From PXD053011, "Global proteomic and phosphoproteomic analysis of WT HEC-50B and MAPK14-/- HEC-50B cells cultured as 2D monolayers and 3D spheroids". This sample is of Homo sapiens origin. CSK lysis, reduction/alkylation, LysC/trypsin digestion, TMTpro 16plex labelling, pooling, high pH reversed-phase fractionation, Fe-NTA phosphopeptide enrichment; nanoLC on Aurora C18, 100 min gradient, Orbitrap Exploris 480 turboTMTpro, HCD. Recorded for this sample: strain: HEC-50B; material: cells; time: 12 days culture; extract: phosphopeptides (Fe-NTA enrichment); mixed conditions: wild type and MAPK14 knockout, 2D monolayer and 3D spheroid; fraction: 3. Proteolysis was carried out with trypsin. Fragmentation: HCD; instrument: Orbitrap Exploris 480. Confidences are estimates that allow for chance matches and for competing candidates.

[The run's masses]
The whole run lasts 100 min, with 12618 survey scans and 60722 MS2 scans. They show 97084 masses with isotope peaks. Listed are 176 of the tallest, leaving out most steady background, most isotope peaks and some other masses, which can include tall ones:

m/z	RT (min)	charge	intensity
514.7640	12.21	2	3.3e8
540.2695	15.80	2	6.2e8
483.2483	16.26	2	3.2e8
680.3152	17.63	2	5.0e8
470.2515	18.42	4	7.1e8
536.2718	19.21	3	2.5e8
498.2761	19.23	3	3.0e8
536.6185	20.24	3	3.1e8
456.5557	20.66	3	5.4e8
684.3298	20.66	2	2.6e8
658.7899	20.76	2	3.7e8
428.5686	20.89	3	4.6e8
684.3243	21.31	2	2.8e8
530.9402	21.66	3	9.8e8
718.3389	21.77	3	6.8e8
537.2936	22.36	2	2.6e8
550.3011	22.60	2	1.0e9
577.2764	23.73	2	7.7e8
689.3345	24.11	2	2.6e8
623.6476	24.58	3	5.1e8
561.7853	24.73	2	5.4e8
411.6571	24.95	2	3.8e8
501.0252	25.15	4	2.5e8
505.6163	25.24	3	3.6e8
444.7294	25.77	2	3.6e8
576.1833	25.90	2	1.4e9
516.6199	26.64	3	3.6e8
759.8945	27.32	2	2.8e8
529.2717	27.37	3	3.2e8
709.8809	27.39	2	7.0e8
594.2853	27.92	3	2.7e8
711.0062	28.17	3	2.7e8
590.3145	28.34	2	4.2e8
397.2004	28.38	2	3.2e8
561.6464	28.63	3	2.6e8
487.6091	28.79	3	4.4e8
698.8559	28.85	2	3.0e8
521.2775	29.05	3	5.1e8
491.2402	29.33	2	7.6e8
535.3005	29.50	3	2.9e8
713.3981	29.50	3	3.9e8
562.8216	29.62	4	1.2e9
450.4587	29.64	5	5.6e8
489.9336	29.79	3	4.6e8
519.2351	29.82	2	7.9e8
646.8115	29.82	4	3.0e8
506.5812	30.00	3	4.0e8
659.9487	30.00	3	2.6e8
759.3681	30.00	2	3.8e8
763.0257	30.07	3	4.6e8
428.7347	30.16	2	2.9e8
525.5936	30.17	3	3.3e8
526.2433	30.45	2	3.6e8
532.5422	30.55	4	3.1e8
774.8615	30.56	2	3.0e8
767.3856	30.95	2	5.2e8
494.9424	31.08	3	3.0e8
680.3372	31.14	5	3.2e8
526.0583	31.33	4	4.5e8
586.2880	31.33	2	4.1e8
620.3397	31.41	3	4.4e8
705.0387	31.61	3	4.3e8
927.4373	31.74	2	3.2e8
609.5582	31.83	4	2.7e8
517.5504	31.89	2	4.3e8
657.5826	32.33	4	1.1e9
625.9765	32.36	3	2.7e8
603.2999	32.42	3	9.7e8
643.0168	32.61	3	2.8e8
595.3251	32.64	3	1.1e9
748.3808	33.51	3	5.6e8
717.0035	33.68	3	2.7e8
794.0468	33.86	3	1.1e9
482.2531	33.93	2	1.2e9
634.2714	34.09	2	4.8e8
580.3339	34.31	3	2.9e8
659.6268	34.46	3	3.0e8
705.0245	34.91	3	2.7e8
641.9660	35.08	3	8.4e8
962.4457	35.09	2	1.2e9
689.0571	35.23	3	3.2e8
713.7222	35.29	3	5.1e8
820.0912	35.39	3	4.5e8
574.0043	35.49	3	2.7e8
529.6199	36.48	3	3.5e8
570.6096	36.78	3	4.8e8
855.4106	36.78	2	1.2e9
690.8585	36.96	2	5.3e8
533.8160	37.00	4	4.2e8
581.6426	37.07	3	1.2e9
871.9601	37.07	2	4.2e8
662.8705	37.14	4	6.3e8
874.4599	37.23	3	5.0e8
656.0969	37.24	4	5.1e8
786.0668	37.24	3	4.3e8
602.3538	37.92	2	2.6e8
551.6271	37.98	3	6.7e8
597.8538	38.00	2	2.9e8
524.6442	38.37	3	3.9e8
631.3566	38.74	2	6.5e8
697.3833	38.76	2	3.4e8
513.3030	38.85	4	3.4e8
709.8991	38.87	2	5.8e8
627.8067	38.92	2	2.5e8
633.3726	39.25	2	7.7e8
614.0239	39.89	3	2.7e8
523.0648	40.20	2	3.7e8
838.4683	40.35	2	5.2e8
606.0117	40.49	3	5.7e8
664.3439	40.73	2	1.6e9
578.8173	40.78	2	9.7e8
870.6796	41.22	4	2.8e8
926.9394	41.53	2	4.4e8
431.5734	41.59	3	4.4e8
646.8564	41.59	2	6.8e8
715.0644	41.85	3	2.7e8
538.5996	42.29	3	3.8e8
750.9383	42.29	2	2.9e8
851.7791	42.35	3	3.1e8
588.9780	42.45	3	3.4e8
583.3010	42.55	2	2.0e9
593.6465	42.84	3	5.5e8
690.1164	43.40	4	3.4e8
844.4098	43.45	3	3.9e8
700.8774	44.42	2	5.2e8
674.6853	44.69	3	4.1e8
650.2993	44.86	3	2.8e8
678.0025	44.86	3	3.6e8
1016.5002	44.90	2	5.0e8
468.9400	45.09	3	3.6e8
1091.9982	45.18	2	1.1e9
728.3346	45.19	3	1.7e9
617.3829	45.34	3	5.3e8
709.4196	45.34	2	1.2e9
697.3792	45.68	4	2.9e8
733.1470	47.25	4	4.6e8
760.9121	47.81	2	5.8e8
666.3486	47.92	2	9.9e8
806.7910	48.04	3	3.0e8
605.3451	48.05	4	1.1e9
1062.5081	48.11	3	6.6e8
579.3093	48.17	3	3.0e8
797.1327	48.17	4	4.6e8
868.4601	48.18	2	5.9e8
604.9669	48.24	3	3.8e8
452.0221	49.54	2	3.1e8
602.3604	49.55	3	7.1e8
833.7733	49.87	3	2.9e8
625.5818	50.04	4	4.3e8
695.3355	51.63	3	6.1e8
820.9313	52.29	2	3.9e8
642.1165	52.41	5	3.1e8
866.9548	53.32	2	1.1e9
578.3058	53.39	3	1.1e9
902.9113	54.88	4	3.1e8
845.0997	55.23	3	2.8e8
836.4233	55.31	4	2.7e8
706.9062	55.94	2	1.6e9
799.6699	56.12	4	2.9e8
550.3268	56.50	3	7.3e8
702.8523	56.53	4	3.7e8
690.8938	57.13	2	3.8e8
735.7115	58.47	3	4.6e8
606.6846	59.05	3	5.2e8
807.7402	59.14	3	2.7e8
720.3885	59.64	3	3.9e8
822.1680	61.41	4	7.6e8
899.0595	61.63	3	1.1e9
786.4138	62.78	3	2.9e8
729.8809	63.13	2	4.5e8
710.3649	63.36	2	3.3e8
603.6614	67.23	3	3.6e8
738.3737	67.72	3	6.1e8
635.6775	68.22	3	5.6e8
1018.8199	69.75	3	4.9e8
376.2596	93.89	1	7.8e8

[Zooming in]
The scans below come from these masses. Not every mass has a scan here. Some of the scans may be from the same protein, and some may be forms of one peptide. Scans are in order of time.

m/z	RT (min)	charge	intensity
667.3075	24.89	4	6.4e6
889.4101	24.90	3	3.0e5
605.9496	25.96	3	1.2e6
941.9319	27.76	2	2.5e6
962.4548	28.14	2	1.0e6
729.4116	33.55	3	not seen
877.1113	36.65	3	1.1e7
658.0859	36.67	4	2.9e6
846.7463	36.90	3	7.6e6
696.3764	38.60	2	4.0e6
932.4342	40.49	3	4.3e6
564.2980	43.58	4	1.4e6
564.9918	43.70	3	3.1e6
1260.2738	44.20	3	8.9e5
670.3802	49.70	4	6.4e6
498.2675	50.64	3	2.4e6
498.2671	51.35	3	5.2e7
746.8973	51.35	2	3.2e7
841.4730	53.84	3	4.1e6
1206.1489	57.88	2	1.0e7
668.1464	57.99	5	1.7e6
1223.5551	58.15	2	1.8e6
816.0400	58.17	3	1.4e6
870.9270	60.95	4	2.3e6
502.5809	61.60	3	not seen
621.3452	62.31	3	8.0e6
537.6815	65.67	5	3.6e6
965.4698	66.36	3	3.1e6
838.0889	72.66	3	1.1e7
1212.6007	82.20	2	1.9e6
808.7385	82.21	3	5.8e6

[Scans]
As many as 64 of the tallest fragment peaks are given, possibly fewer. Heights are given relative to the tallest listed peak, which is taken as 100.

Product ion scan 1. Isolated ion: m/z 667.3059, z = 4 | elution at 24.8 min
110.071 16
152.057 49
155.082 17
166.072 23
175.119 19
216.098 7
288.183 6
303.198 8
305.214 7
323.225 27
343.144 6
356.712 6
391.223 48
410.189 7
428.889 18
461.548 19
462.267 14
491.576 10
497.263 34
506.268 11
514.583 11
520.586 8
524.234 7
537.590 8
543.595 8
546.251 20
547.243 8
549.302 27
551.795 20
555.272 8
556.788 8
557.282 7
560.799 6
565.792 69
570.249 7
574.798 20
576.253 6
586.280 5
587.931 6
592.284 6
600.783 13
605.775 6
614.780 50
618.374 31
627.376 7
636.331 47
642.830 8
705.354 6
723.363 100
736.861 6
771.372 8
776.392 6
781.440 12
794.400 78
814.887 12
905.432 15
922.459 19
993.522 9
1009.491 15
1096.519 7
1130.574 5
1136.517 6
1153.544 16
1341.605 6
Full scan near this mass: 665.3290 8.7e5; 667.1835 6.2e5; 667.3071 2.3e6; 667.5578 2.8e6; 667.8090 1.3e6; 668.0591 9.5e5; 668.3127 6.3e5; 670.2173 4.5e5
Putative peptide: [+304.2071]-NRHS[+79.9663]PDHPGMGSSQASSSSSLR
Confidence: 0.99
Source protein: Mediator of RNA polymerase II transcription subunit 19 (MED19, A0JLT2)
Fragment matches:
* 175.119 = y1
* 462.267 = y4
* 549.302 = y5
* 636.331 = y6
* 723.363 = y7
* 794.400 = y8
* 922.459 = y9
* 1009.491 = y10
* 1096.519 = y11
* 1153.544 = y12
* 1341.605 = y14
* 288.183 = b2++
* 356.712 = b3++
* 546.251 = b6++
* 614.780 = b7++
* 410.189 = b7+++
* 461.548 = b9+++
* 524.234 = b11+++
* 705.354 = y7-H2O
* 776.392 = y8-H2O
* 905.432 = y9-NH3
* 1136.517 = y12-NH3
* 781.440 = b4-H3PO4
* 391.223 = b4-H3PO4++
* 993.522 = b6-H3PO4
* 497.263 = b6-H3PO4++
* 1130.574 = b7-H3PO4
* 565.792 = b7-H3PO4++
* 605.775 = b7-H2O++
* 642.830 = b9-H3PO4++
* 736.861 = b11-H3PO4++
* 155.082 = internal PG
* 216.098 = internal SQ
* 343.144 = internal PGMG
* 110.071 = immonium H
* 305.214 = whole tag

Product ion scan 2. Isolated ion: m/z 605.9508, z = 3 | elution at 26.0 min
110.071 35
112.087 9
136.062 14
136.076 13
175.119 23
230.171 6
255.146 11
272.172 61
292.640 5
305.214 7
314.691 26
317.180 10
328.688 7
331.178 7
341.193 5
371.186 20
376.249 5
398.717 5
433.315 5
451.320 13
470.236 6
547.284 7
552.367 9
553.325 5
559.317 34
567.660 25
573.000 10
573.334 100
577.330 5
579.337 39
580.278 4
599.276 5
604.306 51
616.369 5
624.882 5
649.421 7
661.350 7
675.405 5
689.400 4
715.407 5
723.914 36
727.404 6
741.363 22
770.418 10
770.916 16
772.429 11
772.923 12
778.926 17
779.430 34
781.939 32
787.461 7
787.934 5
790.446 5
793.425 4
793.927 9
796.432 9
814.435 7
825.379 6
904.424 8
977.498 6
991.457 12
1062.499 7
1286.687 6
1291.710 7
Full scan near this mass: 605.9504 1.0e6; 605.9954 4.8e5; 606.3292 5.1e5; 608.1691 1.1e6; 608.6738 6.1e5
Putative peptide: [+304.2071]-AGGS[+79.9663]PASYHGSTSPR
Confidence: 0.99
Source protein: Isoform 2 of Epsin-2 (EPN2, O95208-2) (or a close relative)
Fragment matches:
* 175.119 = y1
* 272.172 = y2
* 547.284 = y5
* 604.306 = y6
* 741.363 = y7
* 371.186 = y7++
* 904.424 = y8
* 991.457 = y9
* 1062.499 = y10
* 580.278 = y11++
* 376.249 = b1
* 825.379 = b6
* 255.146 = y2-NH3
* 341.193 = y3-H2O
* 559.317 = b4-H3PO4
* 727.404 = b6-H3PO4
* 814.435 = b7-H3PO4
* 977.498 = b8-H3PO4
* 110.071 = immonium H
* 112.087 = immonium R-NH3
* 136.076 = immonium Y
* 305.214 = whole tag

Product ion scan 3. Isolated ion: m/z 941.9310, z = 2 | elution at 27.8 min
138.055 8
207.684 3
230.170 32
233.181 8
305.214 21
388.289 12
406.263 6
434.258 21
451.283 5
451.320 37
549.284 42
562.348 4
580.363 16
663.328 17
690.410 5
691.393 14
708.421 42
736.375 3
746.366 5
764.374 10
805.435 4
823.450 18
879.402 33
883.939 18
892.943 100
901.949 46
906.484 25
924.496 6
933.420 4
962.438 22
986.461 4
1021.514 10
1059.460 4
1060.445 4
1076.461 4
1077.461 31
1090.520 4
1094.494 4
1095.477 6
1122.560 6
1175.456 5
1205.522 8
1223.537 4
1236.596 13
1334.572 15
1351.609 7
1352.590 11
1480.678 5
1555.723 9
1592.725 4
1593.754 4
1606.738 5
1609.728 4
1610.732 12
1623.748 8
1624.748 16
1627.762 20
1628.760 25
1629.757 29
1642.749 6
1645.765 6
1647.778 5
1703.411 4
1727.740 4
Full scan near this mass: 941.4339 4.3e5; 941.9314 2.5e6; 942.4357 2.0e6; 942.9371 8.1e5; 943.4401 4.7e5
Putative peptide: [+304.2071]-EDNTDT[+79.9663]DQEK[+304.2071]
Confidence: 0.99
Source protein: Kinesin-like protein KIF21A (KIF21A, Q7Z4S6)
Fragment matches:
* 451.320 = y1
* 580.363 = y2
* 708.421 = y3
* 823.450 = y4
* 1334.572 = y8
* 434.258 = b1
* 549.284 = b2
* 663.328 = b3
* 764.374 = b4
* 879.402 = b5
* 562.348 = y2-H2O
* 690.410 = y3-H2O
* 691.393 = y3-NH3
* 805.435 = y4-H2O
* 906.484 = y5-H3PO4
* 986.461 = y5-H2O
* 1021.514 = y6-H3PO4
* 1122.560 = y7-H3PO4
* 1236.596 = y8-H3PO4
* 746.366 = b4-H2O
* 962.438 = b6-H3PO4
* 1077.461 = b7-H3PO4
* 1205.522 = b8-H3PO4
* 406.263 = a1
* 736.375 = a4
* 892.943 = p-H3PO4++
* 933.420 = p-NH3++
* 305.214 = whole tag

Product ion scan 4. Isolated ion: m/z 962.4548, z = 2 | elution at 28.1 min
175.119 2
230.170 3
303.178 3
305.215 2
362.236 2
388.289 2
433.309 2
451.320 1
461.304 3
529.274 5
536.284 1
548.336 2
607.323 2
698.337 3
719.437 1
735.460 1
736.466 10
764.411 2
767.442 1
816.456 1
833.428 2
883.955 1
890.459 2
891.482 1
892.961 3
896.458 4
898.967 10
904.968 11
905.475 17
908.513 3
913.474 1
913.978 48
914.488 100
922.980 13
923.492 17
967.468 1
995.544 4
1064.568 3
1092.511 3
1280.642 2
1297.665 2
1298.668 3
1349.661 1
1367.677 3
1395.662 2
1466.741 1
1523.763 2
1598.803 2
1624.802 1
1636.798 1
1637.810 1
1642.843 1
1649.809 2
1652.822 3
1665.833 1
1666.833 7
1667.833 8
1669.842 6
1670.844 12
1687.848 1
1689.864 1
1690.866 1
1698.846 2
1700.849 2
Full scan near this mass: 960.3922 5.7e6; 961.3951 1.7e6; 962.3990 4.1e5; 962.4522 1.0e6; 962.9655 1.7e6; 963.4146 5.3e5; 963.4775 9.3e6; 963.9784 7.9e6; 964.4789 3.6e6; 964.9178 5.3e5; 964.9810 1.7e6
Putative peptide: [+304.2071]-C[+57.0215]AAPRPPSSS[+79.9663]PEQR
Confidence: 0.50
Runners-up: [+304.2071]-C[+57.0215]AAPRPPS[+79.9663]SSPEQR (confidence 0.25); [+304.2071]-C[+57.0215]AAPRPPSS[+79.9663]SPEQR (confidence 0.15)
These differ only in where the modification sits.
Source protein: Serine/threonine-protein phosphatase 6 regulatory subunit 3 (PPP6R3, Q5H9R7)
Fragment matches for the leading candidate:
* 175.119 = y1
* 303.178 = y2
* 529.274 = y4
* 536.284 = b2
* 607.323 = b3
* 1395.662 = b10
* 698.337 = b10++
* 1297.665 = b10-H3PO4
* 1523.763 = b12-H3PO4
* 913.474 = p-H3PO4++
* 305.215 = whole tag

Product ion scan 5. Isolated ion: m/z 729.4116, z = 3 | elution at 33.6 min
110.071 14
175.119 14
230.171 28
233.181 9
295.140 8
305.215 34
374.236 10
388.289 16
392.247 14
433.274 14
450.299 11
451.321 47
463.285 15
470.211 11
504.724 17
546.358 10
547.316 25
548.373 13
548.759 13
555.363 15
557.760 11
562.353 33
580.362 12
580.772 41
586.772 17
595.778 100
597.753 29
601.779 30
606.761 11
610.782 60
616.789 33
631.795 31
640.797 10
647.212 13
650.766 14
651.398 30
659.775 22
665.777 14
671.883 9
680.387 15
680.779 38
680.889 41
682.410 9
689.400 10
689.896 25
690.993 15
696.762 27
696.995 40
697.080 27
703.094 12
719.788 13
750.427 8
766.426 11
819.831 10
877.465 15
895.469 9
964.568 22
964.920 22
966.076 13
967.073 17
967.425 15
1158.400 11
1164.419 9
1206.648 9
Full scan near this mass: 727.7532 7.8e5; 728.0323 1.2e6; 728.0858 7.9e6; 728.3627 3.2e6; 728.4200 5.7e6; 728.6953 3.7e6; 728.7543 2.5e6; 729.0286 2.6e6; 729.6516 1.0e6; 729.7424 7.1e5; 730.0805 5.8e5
Putative peptide: none found

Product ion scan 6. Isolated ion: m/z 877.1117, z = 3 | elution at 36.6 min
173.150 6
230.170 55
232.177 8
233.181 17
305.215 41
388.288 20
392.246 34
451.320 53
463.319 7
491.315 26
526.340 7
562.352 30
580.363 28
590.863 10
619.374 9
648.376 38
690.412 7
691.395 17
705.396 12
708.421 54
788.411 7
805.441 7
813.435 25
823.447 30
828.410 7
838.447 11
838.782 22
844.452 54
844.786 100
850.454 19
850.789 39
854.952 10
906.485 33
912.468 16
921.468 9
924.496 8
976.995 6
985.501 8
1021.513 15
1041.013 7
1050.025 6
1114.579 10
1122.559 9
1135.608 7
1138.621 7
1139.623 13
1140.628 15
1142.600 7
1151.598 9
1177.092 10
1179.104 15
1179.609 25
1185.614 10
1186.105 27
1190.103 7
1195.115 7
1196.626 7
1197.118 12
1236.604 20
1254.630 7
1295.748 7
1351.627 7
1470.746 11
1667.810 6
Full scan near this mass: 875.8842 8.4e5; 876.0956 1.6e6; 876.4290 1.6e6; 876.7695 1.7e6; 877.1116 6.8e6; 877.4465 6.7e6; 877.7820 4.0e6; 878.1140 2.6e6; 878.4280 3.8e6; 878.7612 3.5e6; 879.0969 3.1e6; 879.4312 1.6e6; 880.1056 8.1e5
Compared with scan 3, this peptide measures about 746.47 Da heavier. Shared peaks include that scan's y1, y2, y3 and y4. Shifted by that mass: that scan's b2 to 1295.748 (b7 here).
Putative peptide: [+304.2071]-SVAGK[+304.2071]EDNTDT[+79.9663]DQEK[+304.2071]
Confidence: 0.95
Source protein: Kinesin-like protein KIF21A (KIF21A, Q7Z4S6)
Fragment matches:
* 451.320 = y1
* 580.363 = y2
* 708.421 = y3
* 823.447 = y4
* 392.246 = b1
* 491.315 = b2
* 562.352 = b3
* 619.374 = b4
* 526.340 = b5++
* 590.863 = b6++
* 1295.748 = b7
* 648.376 = b7++
* 705.396 = b8++
* 813.435 = b10++
* 690.412 = y3-H2O
* 691.395 = y3-NH3
* 805.441 = y4-H2O
* 906.485 = y5-H3PO4
* 1021.513 = y6-H3PO4
* 1122.559 = y7-H3PO4
* 1236.604 = y8-H3PO4
* 1351.627 = y9-H3PO4
* 985.501 = y12-H3PO4++
* 854.952 = b11-H3PO4++
* 912.468 = b12-H3PO4++
* 1041.013 = b14-H3PO4++
* 463.319 = a2
* 844.452 = p-H3PO4+++
* 305.215 = whole tag
* 844.786 = p-H3PO4+++ iso1

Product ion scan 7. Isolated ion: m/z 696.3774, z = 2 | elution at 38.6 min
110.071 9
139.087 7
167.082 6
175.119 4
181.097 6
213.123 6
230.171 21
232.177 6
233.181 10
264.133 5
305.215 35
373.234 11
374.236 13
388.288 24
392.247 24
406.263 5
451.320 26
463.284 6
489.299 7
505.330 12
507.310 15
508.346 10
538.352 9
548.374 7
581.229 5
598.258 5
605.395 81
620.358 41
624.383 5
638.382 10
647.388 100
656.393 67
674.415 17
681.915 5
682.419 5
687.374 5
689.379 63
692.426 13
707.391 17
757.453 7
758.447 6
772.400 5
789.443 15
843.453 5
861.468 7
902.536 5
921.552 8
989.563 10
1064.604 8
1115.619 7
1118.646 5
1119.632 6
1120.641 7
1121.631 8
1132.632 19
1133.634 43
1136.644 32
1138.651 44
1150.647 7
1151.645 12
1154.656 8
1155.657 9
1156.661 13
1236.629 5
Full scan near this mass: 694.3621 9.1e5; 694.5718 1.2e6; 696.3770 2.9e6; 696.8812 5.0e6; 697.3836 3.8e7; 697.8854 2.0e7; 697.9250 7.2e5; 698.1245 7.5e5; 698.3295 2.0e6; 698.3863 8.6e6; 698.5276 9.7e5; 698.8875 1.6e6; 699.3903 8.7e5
Putative peptide: [+304.2071]-SLDS[+79.9663]PGK[+304.2071]
Confidence: 0.99
Source protein: TRAF family member-associated NF-kappa-B activator (TANK, Q92844) (or a close relative)
Fragment matches:
* 451.320 = y1
* 508.346 = y2
* 605.395 = y3
* 772.400 = y4
* 392.247 = b1
* 505.330 = b2
* 620.358 = b3
* 674.415 = y4-H3PO4
* 789.443 = y5-H3PO4
* 689.379 = b4-H3PO4
* 843.453 = b6-H3PO4
* 647.388 = p-H3PO4++
* 687.374 = p-H2O++
* 305.215 = whole tag

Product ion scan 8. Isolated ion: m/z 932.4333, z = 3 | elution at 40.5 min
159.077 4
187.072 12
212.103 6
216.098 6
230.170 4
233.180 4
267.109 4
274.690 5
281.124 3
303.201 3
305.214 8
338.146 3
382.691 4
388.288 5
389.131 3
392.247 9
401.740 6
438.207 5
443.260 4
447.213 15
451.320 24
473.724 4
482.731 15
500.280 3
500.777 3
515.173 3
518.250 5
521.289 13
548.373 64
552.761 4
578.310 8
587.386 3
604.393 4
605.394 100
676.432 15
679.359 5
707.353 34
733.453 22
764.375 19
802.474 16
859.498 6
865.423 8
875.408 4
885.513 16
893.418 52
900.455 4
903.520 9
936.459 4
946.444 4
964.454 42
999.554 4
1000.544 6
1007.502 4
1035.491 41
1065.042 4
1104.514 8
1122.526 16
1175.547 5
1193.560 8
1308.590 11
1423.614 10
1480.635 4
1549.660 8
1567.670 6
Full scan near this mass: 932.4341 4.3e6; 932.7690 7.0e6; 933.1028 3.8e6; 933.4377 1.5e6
Putative peptide: [+304.2071]-SEGEGEAASADDGSLNTS[+79.9663]GAGPK[+304.2071]
Confidence: 0.99
Source protein: BRISC and BRCA1-A complex member 1 (BABAM1, Q9NWV8)
Fragment matches:
* 451.320 = y1
* 548.373 = y2
* 274.690 = y2++
* 605.394 = y3
* 303.201 = y3++
* 676.432 = y4
* 733.453 = y5
* 900.455 = y6
* 392.247 = b1
* 521.289 = b2
* 578.310 = b3
* 707.353 = b4
* 764.375 = b5
* 893.418 = b6
* 964.454 = b7
* 1035.491 = b8
* 1122.526 = b9
* 1193.560 = b10
* 1308.590 = b11
* 1423.614 = b12
* 1480.635 = b13
* 1567.670 = b14
* 587.386 = y3-H2O
* 802.474 = y6-H3PO4
* 401.740 = y6-H3PO4++
* 903.520 = y7-H3PO4
* 875.408 = b6-H2O
* 946.444 = b7-H2O
* 1104.514 = b9-H2O
* 1175.547 = b10-H2O
* 1549.660 = b14-H2O
* 679.359 = a4
* 865.423 = a6
* 936.459 = a7
* 1007.502 = a8
* 159.077 = internal AS
* 187.072 = internal EG
* 216.098 = internal NT
* 389.131 = internal SADD
* 305.214 = whole tag

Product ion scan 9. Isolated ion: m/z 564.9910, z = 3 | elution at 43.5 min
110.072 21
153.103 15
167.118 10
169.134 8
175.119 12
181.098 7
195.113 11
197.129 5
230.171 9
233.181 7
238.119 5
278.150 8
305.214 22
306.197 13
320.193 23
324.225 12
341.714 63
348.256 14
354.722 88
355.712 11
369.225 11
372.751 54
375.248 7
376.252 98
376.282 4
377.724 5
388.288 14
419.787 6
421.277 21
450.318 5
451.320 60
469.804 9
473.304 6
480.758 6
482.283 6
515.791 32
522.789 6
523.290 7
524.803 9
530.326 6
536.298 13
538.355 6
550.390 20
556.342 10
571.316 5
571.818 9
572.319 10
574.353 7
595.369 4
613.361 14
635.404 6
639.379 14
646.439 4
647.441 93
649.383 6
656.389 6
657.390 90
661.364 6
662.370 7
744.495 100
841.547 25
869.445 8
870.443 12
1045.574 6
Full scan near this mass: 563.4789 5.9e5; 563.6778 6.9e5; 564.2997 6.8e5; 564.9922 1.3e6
Putative peptide: [+304.2071]-APTT[+79.9663]PPPPVK[+304.2071]
Confidence: 0.98
Source protein: NCK-interacting protein with SH3 domain (NCKIPSD, Q9NZQ3)
Fragment matches:
* 451.320 = y1
* 550.390 = y2
* 647.441 = y3
* 324.225 = y3++
* 744.495 = y4
* 372.751 = y4++
* 841.547 = y5
* 421.277 = y5++
* 469.804 = y6++
* 376.252 = b1
* 473.304 = b2
* 574.353 = b3
* 556.342 = b3-H2O
* 657.390 = b4-H3PO4
* 348.256 = a1
* 167.118 = internal PP-CO
* 169.134 = internal PV-CO
* 195.113 = internal PP
* 197.129 = internal PV
* 305.214 = whole tag

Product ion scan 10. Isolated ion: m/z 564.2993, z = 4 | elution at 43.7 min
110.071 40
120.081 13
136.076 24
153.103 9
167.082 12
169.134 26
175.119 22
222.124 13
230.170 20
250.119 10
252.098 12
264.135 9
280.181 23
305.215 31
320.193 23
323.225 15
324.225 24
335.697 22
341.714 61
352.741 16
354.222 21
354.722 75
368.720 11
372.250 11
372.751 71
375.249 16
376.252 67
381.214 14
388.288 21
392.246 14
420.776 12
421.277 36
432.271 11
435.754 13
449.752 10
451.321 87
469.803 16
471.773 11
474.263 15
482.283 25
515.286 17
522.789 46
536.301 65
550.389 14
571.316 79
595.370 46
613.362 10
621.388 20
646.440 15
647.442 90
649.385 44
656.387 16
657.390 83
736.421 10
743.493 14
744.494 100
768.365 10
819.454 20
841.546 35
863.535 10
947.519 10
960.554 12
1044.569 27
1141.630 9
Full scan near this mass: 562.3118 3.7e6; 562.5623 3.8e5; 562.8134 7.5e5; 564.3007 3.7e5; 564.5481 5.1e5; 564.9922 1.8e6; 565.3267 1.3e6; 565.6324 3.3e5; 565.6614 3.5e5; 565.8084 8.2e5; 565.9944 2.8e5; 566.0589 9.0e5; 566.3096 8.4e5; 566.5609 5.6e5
Putative peptide: [+304.2071]-SSGLST[+79.9663]PVPPSAGHLAHVR
Confidence: 0.90
Runners-up: [+304.2071]-SSGLS[+79.9663]TPVPPSAGHLAHVR (confidence 0.05)
These differ only in where the modification sits.
Source protein: KN motif and ankyrin repeat domain-containing protein 2 (KANK2, Q63ZY3)
Fragment matches for the leading candidate:
* 175.119 = y1
* 482.283 = y4
* 595.370 = y5
* 947.519 = y9
* 474.263 = y9++
* 1044.569 = y10
* 522.789 = y10++
* 1141.630 = y11
* 571.316 = y11++
* 381.214 = y11+++
* 392.246 = b1
* 536.301 = b3
* 649.385 = b4
* 736.421 = b5
* 819.454 = b6-H3PO4
* 621.388 = a4
* 110.071 = immonium H
* 305.215 = whole tag

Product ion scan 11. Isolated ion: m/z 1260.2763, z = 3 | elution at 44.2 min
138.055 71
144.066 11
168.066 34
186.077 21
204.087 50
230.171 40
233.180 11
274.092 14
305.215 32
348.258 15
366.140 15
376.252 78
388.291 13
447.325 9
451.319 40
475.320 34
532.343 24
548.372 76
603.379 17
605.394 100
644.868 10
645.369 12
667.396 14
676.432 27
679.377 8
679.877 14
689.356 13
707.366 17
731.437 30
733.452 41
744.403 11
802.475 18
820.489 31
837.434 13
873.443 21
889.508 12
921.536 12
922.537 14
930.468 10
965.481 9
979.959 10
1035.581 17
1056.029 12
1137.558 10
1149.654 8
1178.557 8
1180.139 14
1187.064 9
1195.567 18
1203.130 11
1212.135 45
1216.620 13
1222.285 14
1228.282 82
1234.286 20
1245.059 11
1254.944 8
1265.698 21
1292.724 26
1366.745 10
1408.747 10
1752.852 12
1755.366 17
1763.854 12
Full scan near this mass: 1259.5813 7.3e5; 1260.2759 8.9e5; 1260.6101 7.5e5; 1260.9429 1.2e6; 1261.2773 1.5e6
Relative to scan 8, this peptide measures about 983.53 Da heavier. Shared peaks include scan 8's y1, y2, y3, y4 and y5.
Putative peptide: [+304.2071]-AVGAQASVGSRS[+79.9663]EGEGEAASADDGSLNTSGAGPK[+304.2071]
Confidence: 0.80
Runners-up: [+304.2071]-AVGAQASVGS[+79.9663]RSEGEGEAASADDGSLNTSGAGPK[+304.2071] (confidence 0.10)
These differ only in where the modification sits.
Source protein: BRISC and BRCA1-A complex member 1 (BABAM1, Q9NWV8)
Fragment matches for the leading candidate:
* 451.319 = y1
* 548.372 = y2
* 605.394 = y3
* 676.432 = y4
* 733.452 = y5
* 820.489 = y6
* 921.536 = y7
* 1035.581 = y8
* 1292.724 = y11
* 376.252 = b1
* 475.320 = b2
* 532.343 = b3
* 603.379 = b4
* 731.437 = b5
* 802.475 = b6
* 889.508 = b7
* 644.868 = b11++
* 679.377 = b12-H3PO4++
* 965.481 = b18-H3PO4++
* 1137.558 = b22-H3PO4++
* 348.258 = a1
* 447.325 = a2
* 305.215 = whole tag
* 645.369 = b11++ iso1

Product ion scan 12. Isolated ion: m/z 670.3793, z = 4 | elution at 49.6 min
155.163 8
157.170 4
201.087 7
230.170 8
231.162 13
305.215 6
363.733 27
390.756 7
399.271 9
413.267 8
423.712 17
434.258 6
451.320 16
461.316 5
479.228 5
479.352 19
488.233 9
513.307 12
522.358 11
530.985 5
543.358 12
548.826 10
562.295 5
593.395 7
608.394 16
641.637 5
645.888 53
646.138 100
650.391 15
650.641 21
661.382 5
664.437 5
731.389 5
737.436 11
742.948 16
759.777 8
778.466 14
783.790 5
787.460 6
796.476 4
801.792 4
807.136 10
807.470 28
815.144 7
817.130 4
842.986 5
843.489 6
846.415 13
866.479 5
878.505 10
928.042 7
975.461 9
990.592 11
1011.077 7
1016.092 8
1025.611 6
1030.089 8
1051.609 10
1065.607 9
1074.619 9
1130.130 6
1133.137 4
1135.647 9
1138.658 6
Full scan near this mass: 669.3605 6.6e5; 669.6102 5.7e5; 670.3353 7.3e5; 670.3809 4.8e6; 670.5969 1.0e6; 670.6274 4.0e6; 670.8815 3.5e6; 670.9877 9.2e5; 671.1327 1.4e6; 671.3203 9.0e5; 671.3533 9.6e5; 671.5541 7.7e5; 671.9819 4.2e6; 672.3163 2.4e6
Putative peptide: [+304.2071]-RVPS[+79.9663]VAEAPQLRPAGTAAAK[+304.2071]
Confidence: 0.99
Source protein: KN motif and ankyrin repeat domain-containing protein 2 (KANK2, Q63ZY3)
Fragment matches:
* 451.320 = y1
* 522.358 = y2
* 593.395 = y3
* 664.437 = y4
* 990.592 = y8
* 742.948 = y12++
* 778.466 = y13++
* 842.986 = y14++
* 878.505 = y15++
* 928.042 = y16++
* 461.316 = b1
* 231.162 = b1++
* 562.295 = b7++
* 1011.077 = y18-H3PO4++
* 543.358 = b2-NH3
* 363.733 = b4-H3PO4++
* 413.267 = b5-H3PO4++
* 1025.611 = b7-H3PO4
* 513.307 = b7-H3PO4++
* 548.826 = b8-H3PO4++
* 661.382 = b10-H3PO4++
* 1030.089 = b18-H3PO4++
* 1065.607 = b19-H3PO4++
* 645.888 = p-H3PO4++++
* 305.215 = whole tag
* 646.138 = p-H3PO4++++ iso1
* 843.489 = y14++ iso1

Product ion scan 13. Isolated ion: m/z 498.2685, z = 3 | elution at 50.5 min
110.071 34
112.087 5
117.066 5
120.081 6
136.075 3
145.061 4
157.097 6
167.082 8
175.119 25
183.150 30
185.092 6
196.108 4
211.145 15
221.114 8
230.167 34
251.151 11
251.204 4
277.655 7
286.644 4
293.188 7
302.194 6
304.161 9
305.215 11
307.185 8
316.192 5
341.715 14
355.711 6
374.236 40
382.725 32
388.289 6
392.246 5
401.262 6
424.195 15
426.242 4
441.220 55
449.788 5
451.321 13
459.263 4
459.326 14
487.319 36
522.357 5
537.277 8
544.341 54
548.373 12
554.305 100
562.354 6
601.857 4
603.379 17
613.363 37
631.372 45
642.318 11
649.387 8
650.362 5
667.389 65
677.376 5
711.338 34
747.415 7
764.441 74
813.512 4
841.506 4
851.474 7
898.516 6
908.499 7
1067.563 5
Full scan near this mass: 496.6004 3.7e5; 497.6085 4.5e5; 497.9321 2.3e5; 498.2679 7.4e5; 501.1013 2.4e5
Putative peptide: [+304.2071]-S[+79.9663]LGSPLLHER
Confidence: 0.99
Source protein: TRAF family member-associated NF-kappa-B activator (TANK, Q92844)
Fragment matches:
* 175.119 = y1
* 304.161 = y2
* 441.220 = y3
* 221.114 = y3++
* 554.305 = y4
* 277.655 = y4++
* 667.389 = y5
* 764.441 = y6
* 382.725 = y6++
* 851.474 = y7
* 426.242 = y7++
* 908.499 = y8
* 642.318 = b3
* 424.195 = y3-NH3
* 537.277 = y4-NH3
* 650.362 = y5-NH3
* 747.415 = y6-NH3
* 487.319 = b2-H3PO4
* 544.341 = b3-H3PO4
* 631.372 = b4-H3PO4
* 711.338 = b4-H2O
* 841.506 = b6-H3PO4
* 117.066 = internal GS-CO
* 145.061 = internal GS
* 157.097 = internal SP-CO
* 167.082 = internal SP-H2O
* 183.150 = internal PL-CO
* 185.092 = internal SP
* 211.145 = internal PL
* 251.151 = internal LH
* 110.071 = immonium H
* 112.087 = immonium R-NH3
* 305.215 = whole tag

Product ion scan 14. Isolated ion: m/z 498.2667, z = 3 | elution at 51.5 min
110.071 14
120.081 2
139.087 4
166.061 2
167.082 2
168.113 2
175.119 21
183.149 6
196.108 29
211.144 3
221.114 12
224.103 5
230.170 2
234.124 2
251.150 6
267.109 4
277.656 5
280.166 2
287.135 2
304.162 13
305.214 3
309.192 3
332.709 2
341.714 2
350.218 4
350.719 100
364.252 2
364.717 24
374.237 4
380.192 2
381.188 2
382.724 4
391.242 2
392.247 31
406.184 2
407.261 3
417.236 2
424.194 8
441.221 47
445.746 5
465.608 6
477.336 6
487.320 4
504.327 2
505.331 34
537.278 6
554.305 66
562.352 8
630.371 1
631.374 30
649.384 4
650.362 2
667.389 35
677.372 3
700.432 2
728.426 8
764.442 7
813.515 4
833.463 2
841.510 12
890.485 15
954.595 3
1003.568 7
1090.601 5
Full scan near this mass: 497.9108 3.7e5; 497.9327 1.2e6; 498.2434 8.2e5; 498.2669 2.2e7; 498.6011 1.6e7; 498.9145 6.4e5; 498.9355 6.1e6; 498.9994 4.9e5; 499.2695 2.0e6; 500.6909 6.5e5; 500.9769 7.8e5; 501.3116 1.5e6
Same precursor as scan 13. A modification may sit on another residue here, which would move the fragments between the two sites. Recurring here: scan 13's y2, y3, y3++, y4, y4++, y5, y6 and y6++.
Putative peptide: [+304.2071]-SLGS[+79.9663]PLLHER
Confidence: 0.99
Source protein: TRAF family member-associated NF-kappa-B activator (TANK, Q92844)
Fragment matches:
* 175.119 = y1
* 304.162 = y2
* 441.221 = y3
* 221.114 = y3++
* 554.305 = y4
* 277.656 = y4++
* 667.389 = y5
* 764.442 = y6
* 382.724 = y6++
* 392.247 = b1
* 505.331 = b2
* 562.352 = b3
* 287.135 = y2-NH3
* 424.194 = y3-NH3
* 537.278 = y4-NH3
* 649.384 = y5-H2O
* 650.362 = y5-NH3
* 833.463 = y7-H3PO4
* 417.236 = y7-H3PO4++
* 890.485 = y8-H3PO4
* 445.746 = y8-H3PO4++
* 1003.568 = y9-H3PO4
* 487.320 = b2-H2O
* 631.374 = b4-H3PO4
* 728.426 = b5-H3PO4
* 841.510 = b6-H3PO4
* 954.595 = b7-H3PO4
* 364.252 = a1
* 477.336 = a2
* 465.608 = p-H3PO4+++
* 183.149 = internal PL-CO
* 211.144 = internal PL
* 251.150 = internal LH
* 267.109 = internal HE
* 380.192 = internal LHE
* 110.071 = immonium H
* 305.214 = whole tag

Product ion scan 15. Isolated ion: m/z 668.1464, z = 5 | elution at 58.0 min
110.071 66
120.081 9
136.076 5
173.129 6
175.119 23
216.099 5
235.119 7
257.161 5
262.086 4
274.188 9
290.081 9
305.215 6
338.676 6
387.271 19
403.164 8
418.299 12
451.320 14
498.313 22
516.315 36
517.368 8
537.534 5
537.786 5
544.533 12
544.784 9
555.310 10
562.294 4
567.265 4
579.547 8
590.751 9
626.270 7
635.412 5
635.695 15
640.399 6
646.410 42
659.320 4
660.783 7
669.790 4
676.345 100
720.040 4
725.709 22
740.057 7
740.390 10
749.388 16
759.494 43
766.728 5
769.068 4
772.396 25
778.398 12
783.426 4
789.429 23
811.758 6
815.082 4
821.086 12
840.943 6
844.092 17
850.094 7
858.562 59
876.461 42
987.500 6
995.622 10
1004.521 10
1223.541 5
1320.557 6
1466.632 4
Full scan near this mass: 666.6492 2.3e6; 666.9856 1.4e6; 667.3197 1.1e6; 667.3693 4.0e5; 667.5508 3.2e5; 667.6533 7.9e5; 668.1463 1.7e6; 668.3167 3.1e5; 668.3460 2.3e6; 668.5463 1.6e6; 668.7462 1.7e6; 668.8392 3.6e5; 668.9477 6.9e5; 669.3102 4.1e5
Putative peptide: [+304.2071]-LVEIVHPSQEEDRHSNASQSLC[+57.0215]EIVR
Confidence: 0.99
Source protein: Serine/threonine-protein phosphatase 6 regulatory subunit 3 (PPP6R3, Q5H9R7)
Fragment matches:
* 175.119 = y1
* 274.188 = y2
* 387.271 = y3
* 516.315 = y4
* 676.345 = y5
* 338.676 = y5++
* 789.429 = y6
* 876.461 = y7
* 1004.521 = y8
* 418.299 = b1
* 517.368 = b2
* 646.410 = b3
* 759.494 = b4
* 858.562 = b5
* 995.622 = b6
* 498.313 = b6++
* 783.426 = b11++
* 840.943 = b12++
* 725.709 = b16+++
* 749.388 = b17+++
* 778.398 = b18+++
* 821.086 = b19+++
* 850.094 = b20+++
* 257.161 = y2-NH3
* 659.320 = y5-NH3
* 772.396 = y6-NH3
* 987.500 = y8-NH3
* 216.099 = internal SQ
* 235.119 = internal HP
* 262.086 = internal C[+57.0215]E-CO
* 290.081 = internal C[+57.0215]E
* 403.164 = internal LC[+57.0215]E
* 110.071 = immonium H
* 305.215 = whole tag

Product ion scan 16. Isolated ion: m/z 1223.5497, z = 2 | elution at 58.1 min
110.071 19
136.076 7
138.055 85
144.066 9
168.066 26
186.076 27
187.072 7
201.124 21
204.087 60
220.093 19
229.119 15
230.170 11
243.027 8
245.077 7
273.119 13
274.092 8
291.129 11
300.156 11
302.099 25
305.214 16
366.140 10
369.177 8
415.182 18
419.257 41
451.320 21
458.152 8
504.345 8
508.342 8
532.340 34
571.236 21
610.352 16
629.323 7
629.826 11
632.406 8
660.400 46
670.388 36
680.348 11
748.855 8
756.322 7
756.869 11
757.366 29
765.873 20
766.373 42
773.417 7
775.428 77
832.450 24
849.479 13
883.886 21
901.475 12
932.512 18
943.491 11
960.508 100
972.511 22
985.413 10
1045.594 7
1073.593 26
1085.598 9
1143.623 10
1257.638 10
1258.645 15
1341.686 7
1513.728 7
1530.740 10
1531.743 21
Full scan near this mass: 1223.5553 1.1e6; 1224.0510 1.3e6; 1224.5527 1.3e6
Putative peptide: [+304.2071]-NLQDGQIS[+79.9663]DTGDLGEDIASN
Confidence: 0.90
Runners-up: [+304.2071]-NLQDGQISDT[+79.9663]GDLGEDIASN (confidence 0.05)
These differ only in where the modification sits.
Source protein: Kinesin-like protein KIF21A (KIF21A, Q7Z4S6)
Fragment matches for the leading candidate:
* 220.093 = y2
* 291.129 = y3
* 419.257 = b1
* 532.340 = b2
* 660.400 = b3
* 775.428 = b4
* 832.450 = b5
* 960.508 = b6
* 1073.593 = b7
* 273.119 = y3-H2O
* 1257.638 = b9-H3PO4
* 1530.740 = b12-H3PO4
* 504.345 = a2
* 632.406 = a3
* 932.512 = a6
* 1045.594 = a7
* 300.156 = internal LGE
* 302.099 = internal GED
* 415.182 = internal DLGE
* 305.214 = whole tag
* 1258.645 = b9-H3PO4 iso1

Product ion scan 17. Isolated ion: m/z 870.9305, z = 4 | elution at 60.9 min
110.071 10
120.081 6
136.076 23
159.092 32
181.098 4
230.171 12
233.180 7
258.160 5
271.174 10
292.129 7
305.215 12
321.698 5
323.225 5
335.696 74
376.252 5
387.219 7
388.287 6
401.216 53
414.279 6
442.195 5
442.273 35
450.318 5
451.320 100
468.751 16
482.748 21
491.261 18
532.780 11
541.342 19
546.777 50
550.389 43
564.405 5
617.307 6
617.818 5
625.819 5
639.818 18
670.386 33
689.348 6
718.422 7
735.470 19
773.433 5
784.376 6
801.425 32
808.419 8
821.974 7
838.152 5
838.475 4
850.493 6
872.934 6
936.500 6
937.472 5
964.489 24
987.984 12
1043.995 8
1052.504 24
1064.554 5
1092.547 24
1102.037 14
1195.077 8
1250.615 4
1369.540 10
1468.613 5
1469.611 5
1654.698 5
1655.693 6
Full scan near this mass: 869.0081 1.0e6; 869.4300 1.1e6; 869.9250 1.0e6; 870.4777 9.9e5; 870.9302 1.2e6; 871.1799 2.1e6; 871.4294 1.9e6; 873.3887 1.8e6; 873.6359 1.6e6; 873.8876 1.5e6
Putative peptide: [+304.2071]-HVEMYQWVETEESREYTEDGQVK[+304.2071]
Confidence: 0.99
Source protein: Transmembrane protein 43 (TMEM43, Q9BTV4)
Fragment matches:
* 451.320 = y1
* 550.389 = y2
* 735.470 = y4
* 850.493 = y5
* 808.419 = y11++
* 872.934 = y12++
* 987.984 = y14++
* 1052.504 = y15++
* 1102.037 = y16++
* 1195.077 = y17++
* 442.273 = b1
* 541.342 = b2
* 271.174 = b2++
* 670.386 = b3
* 335.696 = b3++
* 801.425 = b4
* 401.216 = b4++
* 964.489 = b5
* 482.748 = b5++
* 1092.547 = b6
* 546.777 = b6++
* 639.818 = b7++
* 689.348 = b8++
* 1043.995 = y15-NH3++
* 414.279 = a1
* 773.433 = a4
* 1064.554 = a6
* 292.129 = internal YQ
* 110.071 = immonium H
* 136.076 = immonium Y
* 159.092 = immonium W
* 305.215 = whole tag

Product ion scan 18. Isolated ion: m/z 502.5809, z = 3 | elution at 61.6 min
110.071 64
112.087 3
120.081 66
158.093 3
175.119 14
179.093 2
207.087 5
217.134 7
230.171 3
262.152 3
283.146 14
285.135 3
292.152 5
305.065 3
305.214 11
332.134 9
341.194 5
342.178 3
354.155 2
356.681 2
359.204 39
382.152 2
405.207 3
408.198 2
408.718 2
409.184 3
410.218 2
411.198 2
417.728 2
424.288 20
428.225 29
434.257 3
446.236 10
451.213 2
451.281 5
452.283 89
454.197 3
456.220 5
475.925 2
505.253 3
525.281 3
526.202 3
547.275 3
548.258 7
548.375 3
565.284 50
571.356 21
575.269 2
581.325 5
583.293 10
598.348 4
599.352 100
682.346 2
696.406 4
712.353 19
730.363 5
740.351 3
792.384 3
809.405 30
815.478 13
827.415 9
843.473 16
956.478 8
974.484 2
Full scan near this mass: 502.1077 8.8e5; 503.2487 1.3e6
Putative peptide: [+304.2071]-FFPFHS[+79.9663]PSR
Confidence: 0.99
Source protein: Alpha-crystallin B chain (CRYAB, P02511)
Fragment matches:
* 175.119 = y1
* 262.152 = y2
* 359.204 = y3
* 526.202 = y4
* 332.134 = y5++
* 454.197 = y7++
* 452.283 = b1
* 599.352 = b2
* 696.406 = b3
* 843.473 = b4
* 158.093 = y1-NH3
* 341.194 = y3-H2O
* 342.178 = y3-NH3
* 428.225 = y4-H3PO4
* 565.284 = y5-H3PO4
* 283.146 = y5-H3PO4++
* 712.353 = y6-H3PO4
* 356.681 = y6-H3PO4++
* 809.405 = y7-H3PO4
* 405.207 = y7-H3PO4++
* 956.478 = y8-H3PO4
* 525.281 = b6-H3PO4++
* 424.288 = a1
* 571.356 = a2
* 815.478 = a4
* 285.135 = internal FH
* 305.065 = internal HS[+79.9663]
* 110.071 = immonium H
* 112.087 = immonium R-NH3
* 120.081 = immonium F
* 305.214 = whole tag

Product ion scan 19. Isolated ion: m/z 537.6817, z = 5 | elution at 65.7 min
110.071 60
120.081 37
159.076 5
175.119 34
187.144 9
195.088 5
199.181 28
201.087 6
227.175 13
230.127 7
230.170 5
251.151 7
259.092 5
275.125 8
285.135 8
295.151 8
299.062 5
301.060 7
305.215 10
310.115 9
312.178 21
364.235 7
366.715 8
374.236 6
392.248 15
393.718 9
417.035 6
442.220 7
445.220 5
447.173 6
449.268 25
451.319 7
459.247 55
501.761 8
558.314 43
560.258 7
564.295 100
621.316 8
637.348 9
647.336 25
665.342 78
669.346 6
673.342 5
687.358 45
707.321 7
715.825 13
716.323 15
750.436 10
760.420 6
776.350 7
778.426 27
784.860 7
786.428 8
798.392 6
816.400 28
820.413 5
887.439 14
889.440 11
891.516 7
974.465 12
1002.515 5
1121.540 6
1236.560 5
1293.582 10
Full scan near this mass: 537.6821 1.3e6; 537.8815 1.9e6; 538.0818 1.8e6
Putative peptide: [+304.2071]-SGDTLLLLHHGDFSAEEVFHR
Confidence: 0.99
Source protein: Transmembrane protein 43 (TMEM43, Q9BTV4)
Fragment matches:
* 175.119 = y1
* 312.178 = y2
* 459.247 = y3
* 230.127 = y3++
* 558.314 = y4
* 687.358 = y5
* 816.400 = y6
* 887.439 = y7
* 974.465 = y8
* 1121.540 = y9
* 1236.560 = y10
* 1293.582 = y11
* 715.825 = y12++
* 392.248 = b1
* 449.268 = b2
* 564.295 = b3
* 665.342 = b4
* 778.426 = b5
* 891.516 = b6
* 295.151 = y2-NH3
* 442.220 = y3-NH3
* 669.346 = y5-H2O
* 798.392 = y6-H2O
* 647.336 = b4-H2O
* 760.420 = b5-H2O
* 637.348 = a4
* 750.436 = a5
* 159.076 = internal SA
* 195.088 = internal HG
* 199.181 = internal LL-CO
* 201.087 = internal AE
* 227.175 = internal LL
* 251.151 = internal LH
* 259.092 = internal EE
* 275.125 = internal HH
* 285.135 = internal FH
* 310.115 = internal HGD
* 364.235 = internal LLH
* 447.173 = internal HHGD
* 110.071 = immonium H
* 120.081 = immonium F
* 305.215 = whole tag
* 716.323 = y12++ iso1

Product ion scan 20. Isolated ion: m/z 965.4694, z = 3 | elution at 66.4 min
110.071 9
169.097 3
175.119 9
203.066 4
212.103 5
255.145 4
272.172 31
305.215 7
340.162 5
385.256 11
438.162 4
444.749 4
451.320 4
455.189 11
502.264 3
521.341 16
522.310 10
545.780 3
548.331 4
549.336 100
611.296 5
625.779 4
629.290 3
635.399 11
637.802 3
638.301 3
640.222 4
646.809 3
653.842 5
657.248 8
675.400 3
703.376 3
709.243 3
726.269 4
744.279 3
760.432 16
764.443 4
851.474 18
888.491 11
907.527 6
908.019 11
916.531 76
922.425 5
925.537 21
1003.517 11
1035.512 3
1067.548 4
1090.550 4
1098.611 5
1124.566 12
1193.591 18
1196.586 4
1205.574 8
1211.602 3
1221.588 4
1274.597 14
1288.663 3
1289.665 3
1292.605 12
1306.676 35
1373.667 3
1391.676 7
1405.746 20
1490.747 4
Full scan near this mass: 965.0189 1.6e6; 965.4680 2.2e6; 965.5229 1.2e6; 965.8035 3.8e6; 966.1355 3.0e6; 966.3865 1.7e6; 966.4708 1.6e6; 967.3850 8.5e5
Putative peptide: [+304.2071]-PFPNQDSDSVVLS[+79.9663]GTDSELHIPR
Confidence: 0.99
Source protein: TRAF family member-associated NF-kappa-B activator (TANK, Q92844)
Fragment matches:
* 175.119 = y1
* 272.172 = y2
* 385.256 = y3
* 522.310 = y4
* 635.399 = y5
* 764.443 = y6
* 851.474 = y7
* 1067.548 = y9
* 1124.566 = y10
* 549.336 = b2
* 760.432 = b4
* 888.491 = b5
* 1003.517 = b6
* 1090.550 = b7
* 1205.574 = b8
* 1292.605 = b9
* 1391.676 = b10
* 1490.747 = b11
* 255.145 = y2-NH3
* 1193.591 = y11-H3PO4
* 1306.676 = y12-H3PO4
* 653.842 = y12-H3PO4++
* 1405.746 = y13-H3PO4
* 703.376 = y13-H3PO4++
* 1274.597 = b9-H2O
* 1373.667 = b10-H2O
* 521.341 = a2
* 203.066 = internal DS
* 212.103 = internal PN
* 340.162 = internal PNQ
* 455.189 = internal PNQD
* 657.248 = internal PNQDSD
* 110.071 = immonium H
* 305.215 = whole tag

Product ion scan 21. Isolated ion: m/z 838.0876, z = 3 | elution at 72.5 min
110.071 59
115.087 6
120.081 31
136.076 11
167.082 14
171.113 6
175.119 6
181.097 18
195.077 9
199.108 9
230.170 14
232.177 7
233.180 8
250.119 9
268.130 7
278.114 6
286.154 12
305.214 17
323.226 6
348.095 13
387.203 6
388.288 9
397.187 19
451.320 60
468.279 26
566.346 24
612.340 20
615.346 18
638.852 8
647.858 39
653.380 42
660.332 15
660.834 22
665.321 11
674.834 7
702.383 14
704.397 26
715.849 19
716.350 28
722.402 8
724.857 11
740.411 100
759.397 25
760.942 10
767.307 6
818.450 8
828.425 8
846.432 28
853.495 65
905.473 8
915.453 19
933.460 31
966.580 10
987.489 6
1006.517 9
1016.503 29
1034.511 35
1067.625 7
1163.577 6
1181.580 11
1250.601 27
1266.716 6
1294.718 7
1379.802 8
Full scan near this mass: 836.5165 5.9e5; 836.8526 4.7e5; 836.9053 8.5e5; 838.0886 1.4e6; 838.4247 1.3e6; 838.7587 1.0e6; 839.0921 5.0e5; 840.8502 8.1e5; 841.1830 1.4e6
Putative peptide: [+304.2071]-YFSGSSTFS[+79.9663]PTILSSDK[+304.2071]
Confidence: 0.98
Source protein: Kinesin-like protein KIF21A (KIF21A, Q7Z4S6)
Fragment matches:
* 451.320 = y1
* 566.346 = y2
* 653.380 = y3
* 740.411 = y4
* 853.495 = y5
* 966.580 = y6
* 1067.625 = y7
* 468.279 = b1
* 615.346 = b2
* 702.383 = b3
* 759.397 = b4
* 846.432 = b5
* 933.460 = b6
* 1034.511 = b7
* 1181.580 = b8
* 722.402 = y4-H2O
* 828.425 = b5-H2O
* 915.453 = b6-H2O
* 1016.503 = b7-H2O
* 1163.577 = b8-H2O
* 1250.601 = b9-H3PO4
* 905.473 = a6
* 1006.517 = a7
* 171.113 = internal PT-CO
* 181.097 = internal PT-H2O
* 199.108 = internal PT
* 120.081 = immonium F
* 136.076 = immonium Y
* 305.214 = whole tag

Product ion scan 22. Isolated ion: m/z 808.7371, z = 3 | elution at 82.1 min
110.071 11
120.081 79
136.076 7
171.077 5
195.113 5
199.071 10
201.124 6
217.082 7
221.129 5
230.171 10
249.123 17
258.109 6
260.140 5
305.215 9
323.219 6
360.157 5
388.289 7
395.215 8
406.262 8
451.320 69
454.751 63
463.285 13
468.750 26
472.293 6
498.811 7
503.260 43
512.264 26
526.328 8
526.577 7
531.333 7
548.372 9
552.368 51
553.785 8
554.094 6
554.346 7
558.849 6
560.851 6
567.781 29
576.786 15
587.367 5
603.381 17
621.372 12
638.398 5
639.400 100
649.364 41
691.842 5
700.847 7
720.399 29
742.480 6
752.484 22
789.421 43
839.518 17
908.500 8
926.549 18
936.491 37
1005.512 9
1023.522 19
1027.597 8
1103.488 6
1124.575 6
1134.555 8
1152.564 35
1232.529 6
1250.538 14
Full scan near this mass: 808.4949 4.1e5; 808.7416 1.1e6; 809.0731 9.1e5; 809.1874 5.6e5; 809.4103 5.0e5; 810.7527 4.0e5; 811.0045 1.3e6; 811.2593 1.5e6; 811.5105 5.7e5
Putative peptide: [+304.2071]-TGWAS[+79.9663]FSEFTSSLSTK[+304.2071]
Confidence: 0.99
Source protein: Serine/threonine-protein phosphatase 6 regulatory subunit 3 (PPP6R3, Q5H9R7)
Fragment matches:
* 451.320 = y1
* 552.368 = y2
* 639.400 = y3
* 752.484 = y4
* 839.518 = y5
* 926.549 = y6
* 1027.597 = y7
* 406.262 = b1
* 463.285 = b2
* 649.364 = b3
* 720.399 = b4
* 1250.538 = b8
* 789.421 = b5-H3PO4
* 936.491 = b6-H3PO4
* 1023.522 = b7-H3PO4
* 1103.488 = b7-H2O
* 1152.564 = b8-H3PO4
* 1232.529 = b8-H2O
* 621.372 = a3
* 199.071 = internal SE-H2O
* 201.124 = internal SL
* 217.082 = internal SE
* 221.129 = internal FT-CO
* 249.123 = internal FT
* 120.081 = immonium F
* 305.215 = whole tag

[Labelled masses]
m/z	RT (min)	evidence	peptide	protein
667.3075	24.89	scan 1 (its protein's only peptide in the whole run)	[+304.2071]-NRHS[+79.9663]PDHPGMGSSQASSSSSLR	MED19 (rests on one peptide)
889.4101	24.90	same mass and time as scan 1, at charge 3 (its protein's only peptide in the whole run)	[+304.2071]-NRHS[+79.9663]PDHPGMGSSQASSSSSLR	MED19 (rests on one peptide)
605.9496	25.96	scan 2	[+304.2071]-AGGS[+79.9663]PASYHGSTSPR	EPN2 (or a close relative)
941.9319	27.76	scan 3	[+304.2071]-EDNTDT[+79.9663]DQEK[+304.2071]	KIF21A
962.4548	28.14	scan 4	[+304.2071]-C[+57.0215]AAPRPPSSS[+79.9663]PEQR (site uncertain)	PPP6R3
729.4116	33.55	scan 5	unlabelled	-
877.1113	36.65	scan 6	[+304.2071]-SVAGK[+304.2071]EDNTDT[+79.9663]DQEK[+304.2071]	KIF21A
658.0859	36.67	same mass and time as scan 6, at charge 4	[+304.2071]-SVAGK[+304.2071]EDNTDT[+79.9663]DQEK[+304.2071]	KIF21A
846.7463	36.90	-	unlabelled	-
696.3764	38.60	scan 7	[+304.2071]-SLDS[+79.9663]PGK[+304.2071]	TANK (or a close relative)
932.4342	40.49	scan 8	[+304.2071]-SEGEGEAASADDGSLNTS[+79.9663]GAGPK[+304.2071]	BABAM1
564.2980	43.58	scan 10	[+304.2071]-SSGLST[+79.9663]PVPPSAGHLAHVR (site uncertain)	KANK2
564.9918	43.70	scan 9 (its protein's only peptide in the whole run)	[+304.2071]-APTT[+79.9663]PPPPVK[+304.2071]	NCKIPSD (rests on one peptide)
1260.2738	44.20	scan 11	[+304.2071]-AVGAQASVGSRS[+79.9663]EGEGEAASADDGSLNTSGAGPK[+304.2071] (site uncertain)	BABAM1
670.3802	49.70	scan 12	[+304.2071]-RVPS[+79.9663]VAEAPQLRPAGTAAAK[+304.2071]	KANK2
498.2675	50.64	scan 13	[+304.2071]-S[+79.9663]LGSPLLHER	TANK
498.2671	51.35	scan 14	[+304.2071]-SLGS[+79.9663]PLLHER	TANK
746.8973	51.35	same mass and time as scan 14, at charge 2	[+304.2071]-SLGS[+79.9663]PLLHER	TANK
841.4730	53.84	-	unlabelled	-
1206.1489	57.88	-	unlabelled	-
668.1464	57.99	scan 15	[+304.2071]-LVEIVHPSQEEDRHSNASQSLC[+57.0215]EIVR	PPP6R3
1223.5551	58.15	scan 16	[+304.2071]-NLQDGQIS[+79.9663]DTGDLGEDIASN (site uncertain)	KIF21A
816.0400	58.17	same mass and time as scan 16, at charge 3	[+304.2071]-NLQDGQIS[+79.9663]DTGDLGEDIASN (site uncertain)	KIF21A
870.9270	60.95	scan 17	[+304.2071]-HVEMYQWVETEESREYTEDGQVK[+304.2071]	TMEM43
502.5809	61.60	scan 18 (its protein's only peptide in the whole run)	[+304.2071]-FFPFHS[+79.9663]PSR	CRYAB (rests on one peptide)
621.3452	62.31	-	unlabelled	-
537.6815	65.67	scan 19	[+304.2071]-SGDTLLLLHHGDFSAEEVFHR	TMEM43
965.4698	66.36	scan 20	[+304.2071]-PFPNQDSDSVVLS[+79.9663]GTDSELHIPR	TANK
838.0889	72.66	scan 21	[+304.2071]-YFSGSSTFS[+79.9663]PTILSSDK[+304.2071]	KIF21A
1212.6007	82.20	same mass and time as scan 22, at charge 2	[+304.2071]-TGWAS[+79.9663]FSEFTSSLSTK[+304.2071]	PPP6R3
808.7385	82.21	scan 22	[+304.2071]-TGWAS[+79.9663]FSEFTSSLSTK[+304.2071]	PPP6R3

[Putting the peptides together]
- Scans 3, 6, 16 and 21: 4 peptides of Kinesin-like protein KIF21A (KIF21A, Q7Z4S6). These scans cover residues 516-532, 571-585 and 1655-1674 of its 1674 residues.
- Scans 4, 15 and 22: 3 peptides of Serine/threonine-protein phosphatase 6 regulatory subunit 3 (PPP6R3, Q5H9R7). These scans cover residues 195-220, 718-733 and 844-857 of its 873 residues.
- Scans 7, 13, 14 and 20: 3 peptides of TRAF family member-associated NF-kappa-B activator (TANK, Q92844). These scans cover residues 126-135, 354-360 and 372-394 of its 425 residues. 1 of the peptides could also come from a close relative.
- Scans 8 and 11: 2 peptides of BRISC and BRCA1-A complex member 1 (BABAM1, Q9NWV8). These scans cover residues 38-71 of its 329 residues.
- Scans 10 and 12: 2 peptides of KN motif and ankyrin repeat domain-containing protein 2 (KANK2, Q63ZY3). These scans cover residues 171-189 and 537-556 of its 851 residues.
- Scans 17 and 19: 2 peptides of Transmembrane protein 43 (TMEM43, Q9BTV4). These scans cover residues 118-140 and 279-299 of its 400 residues.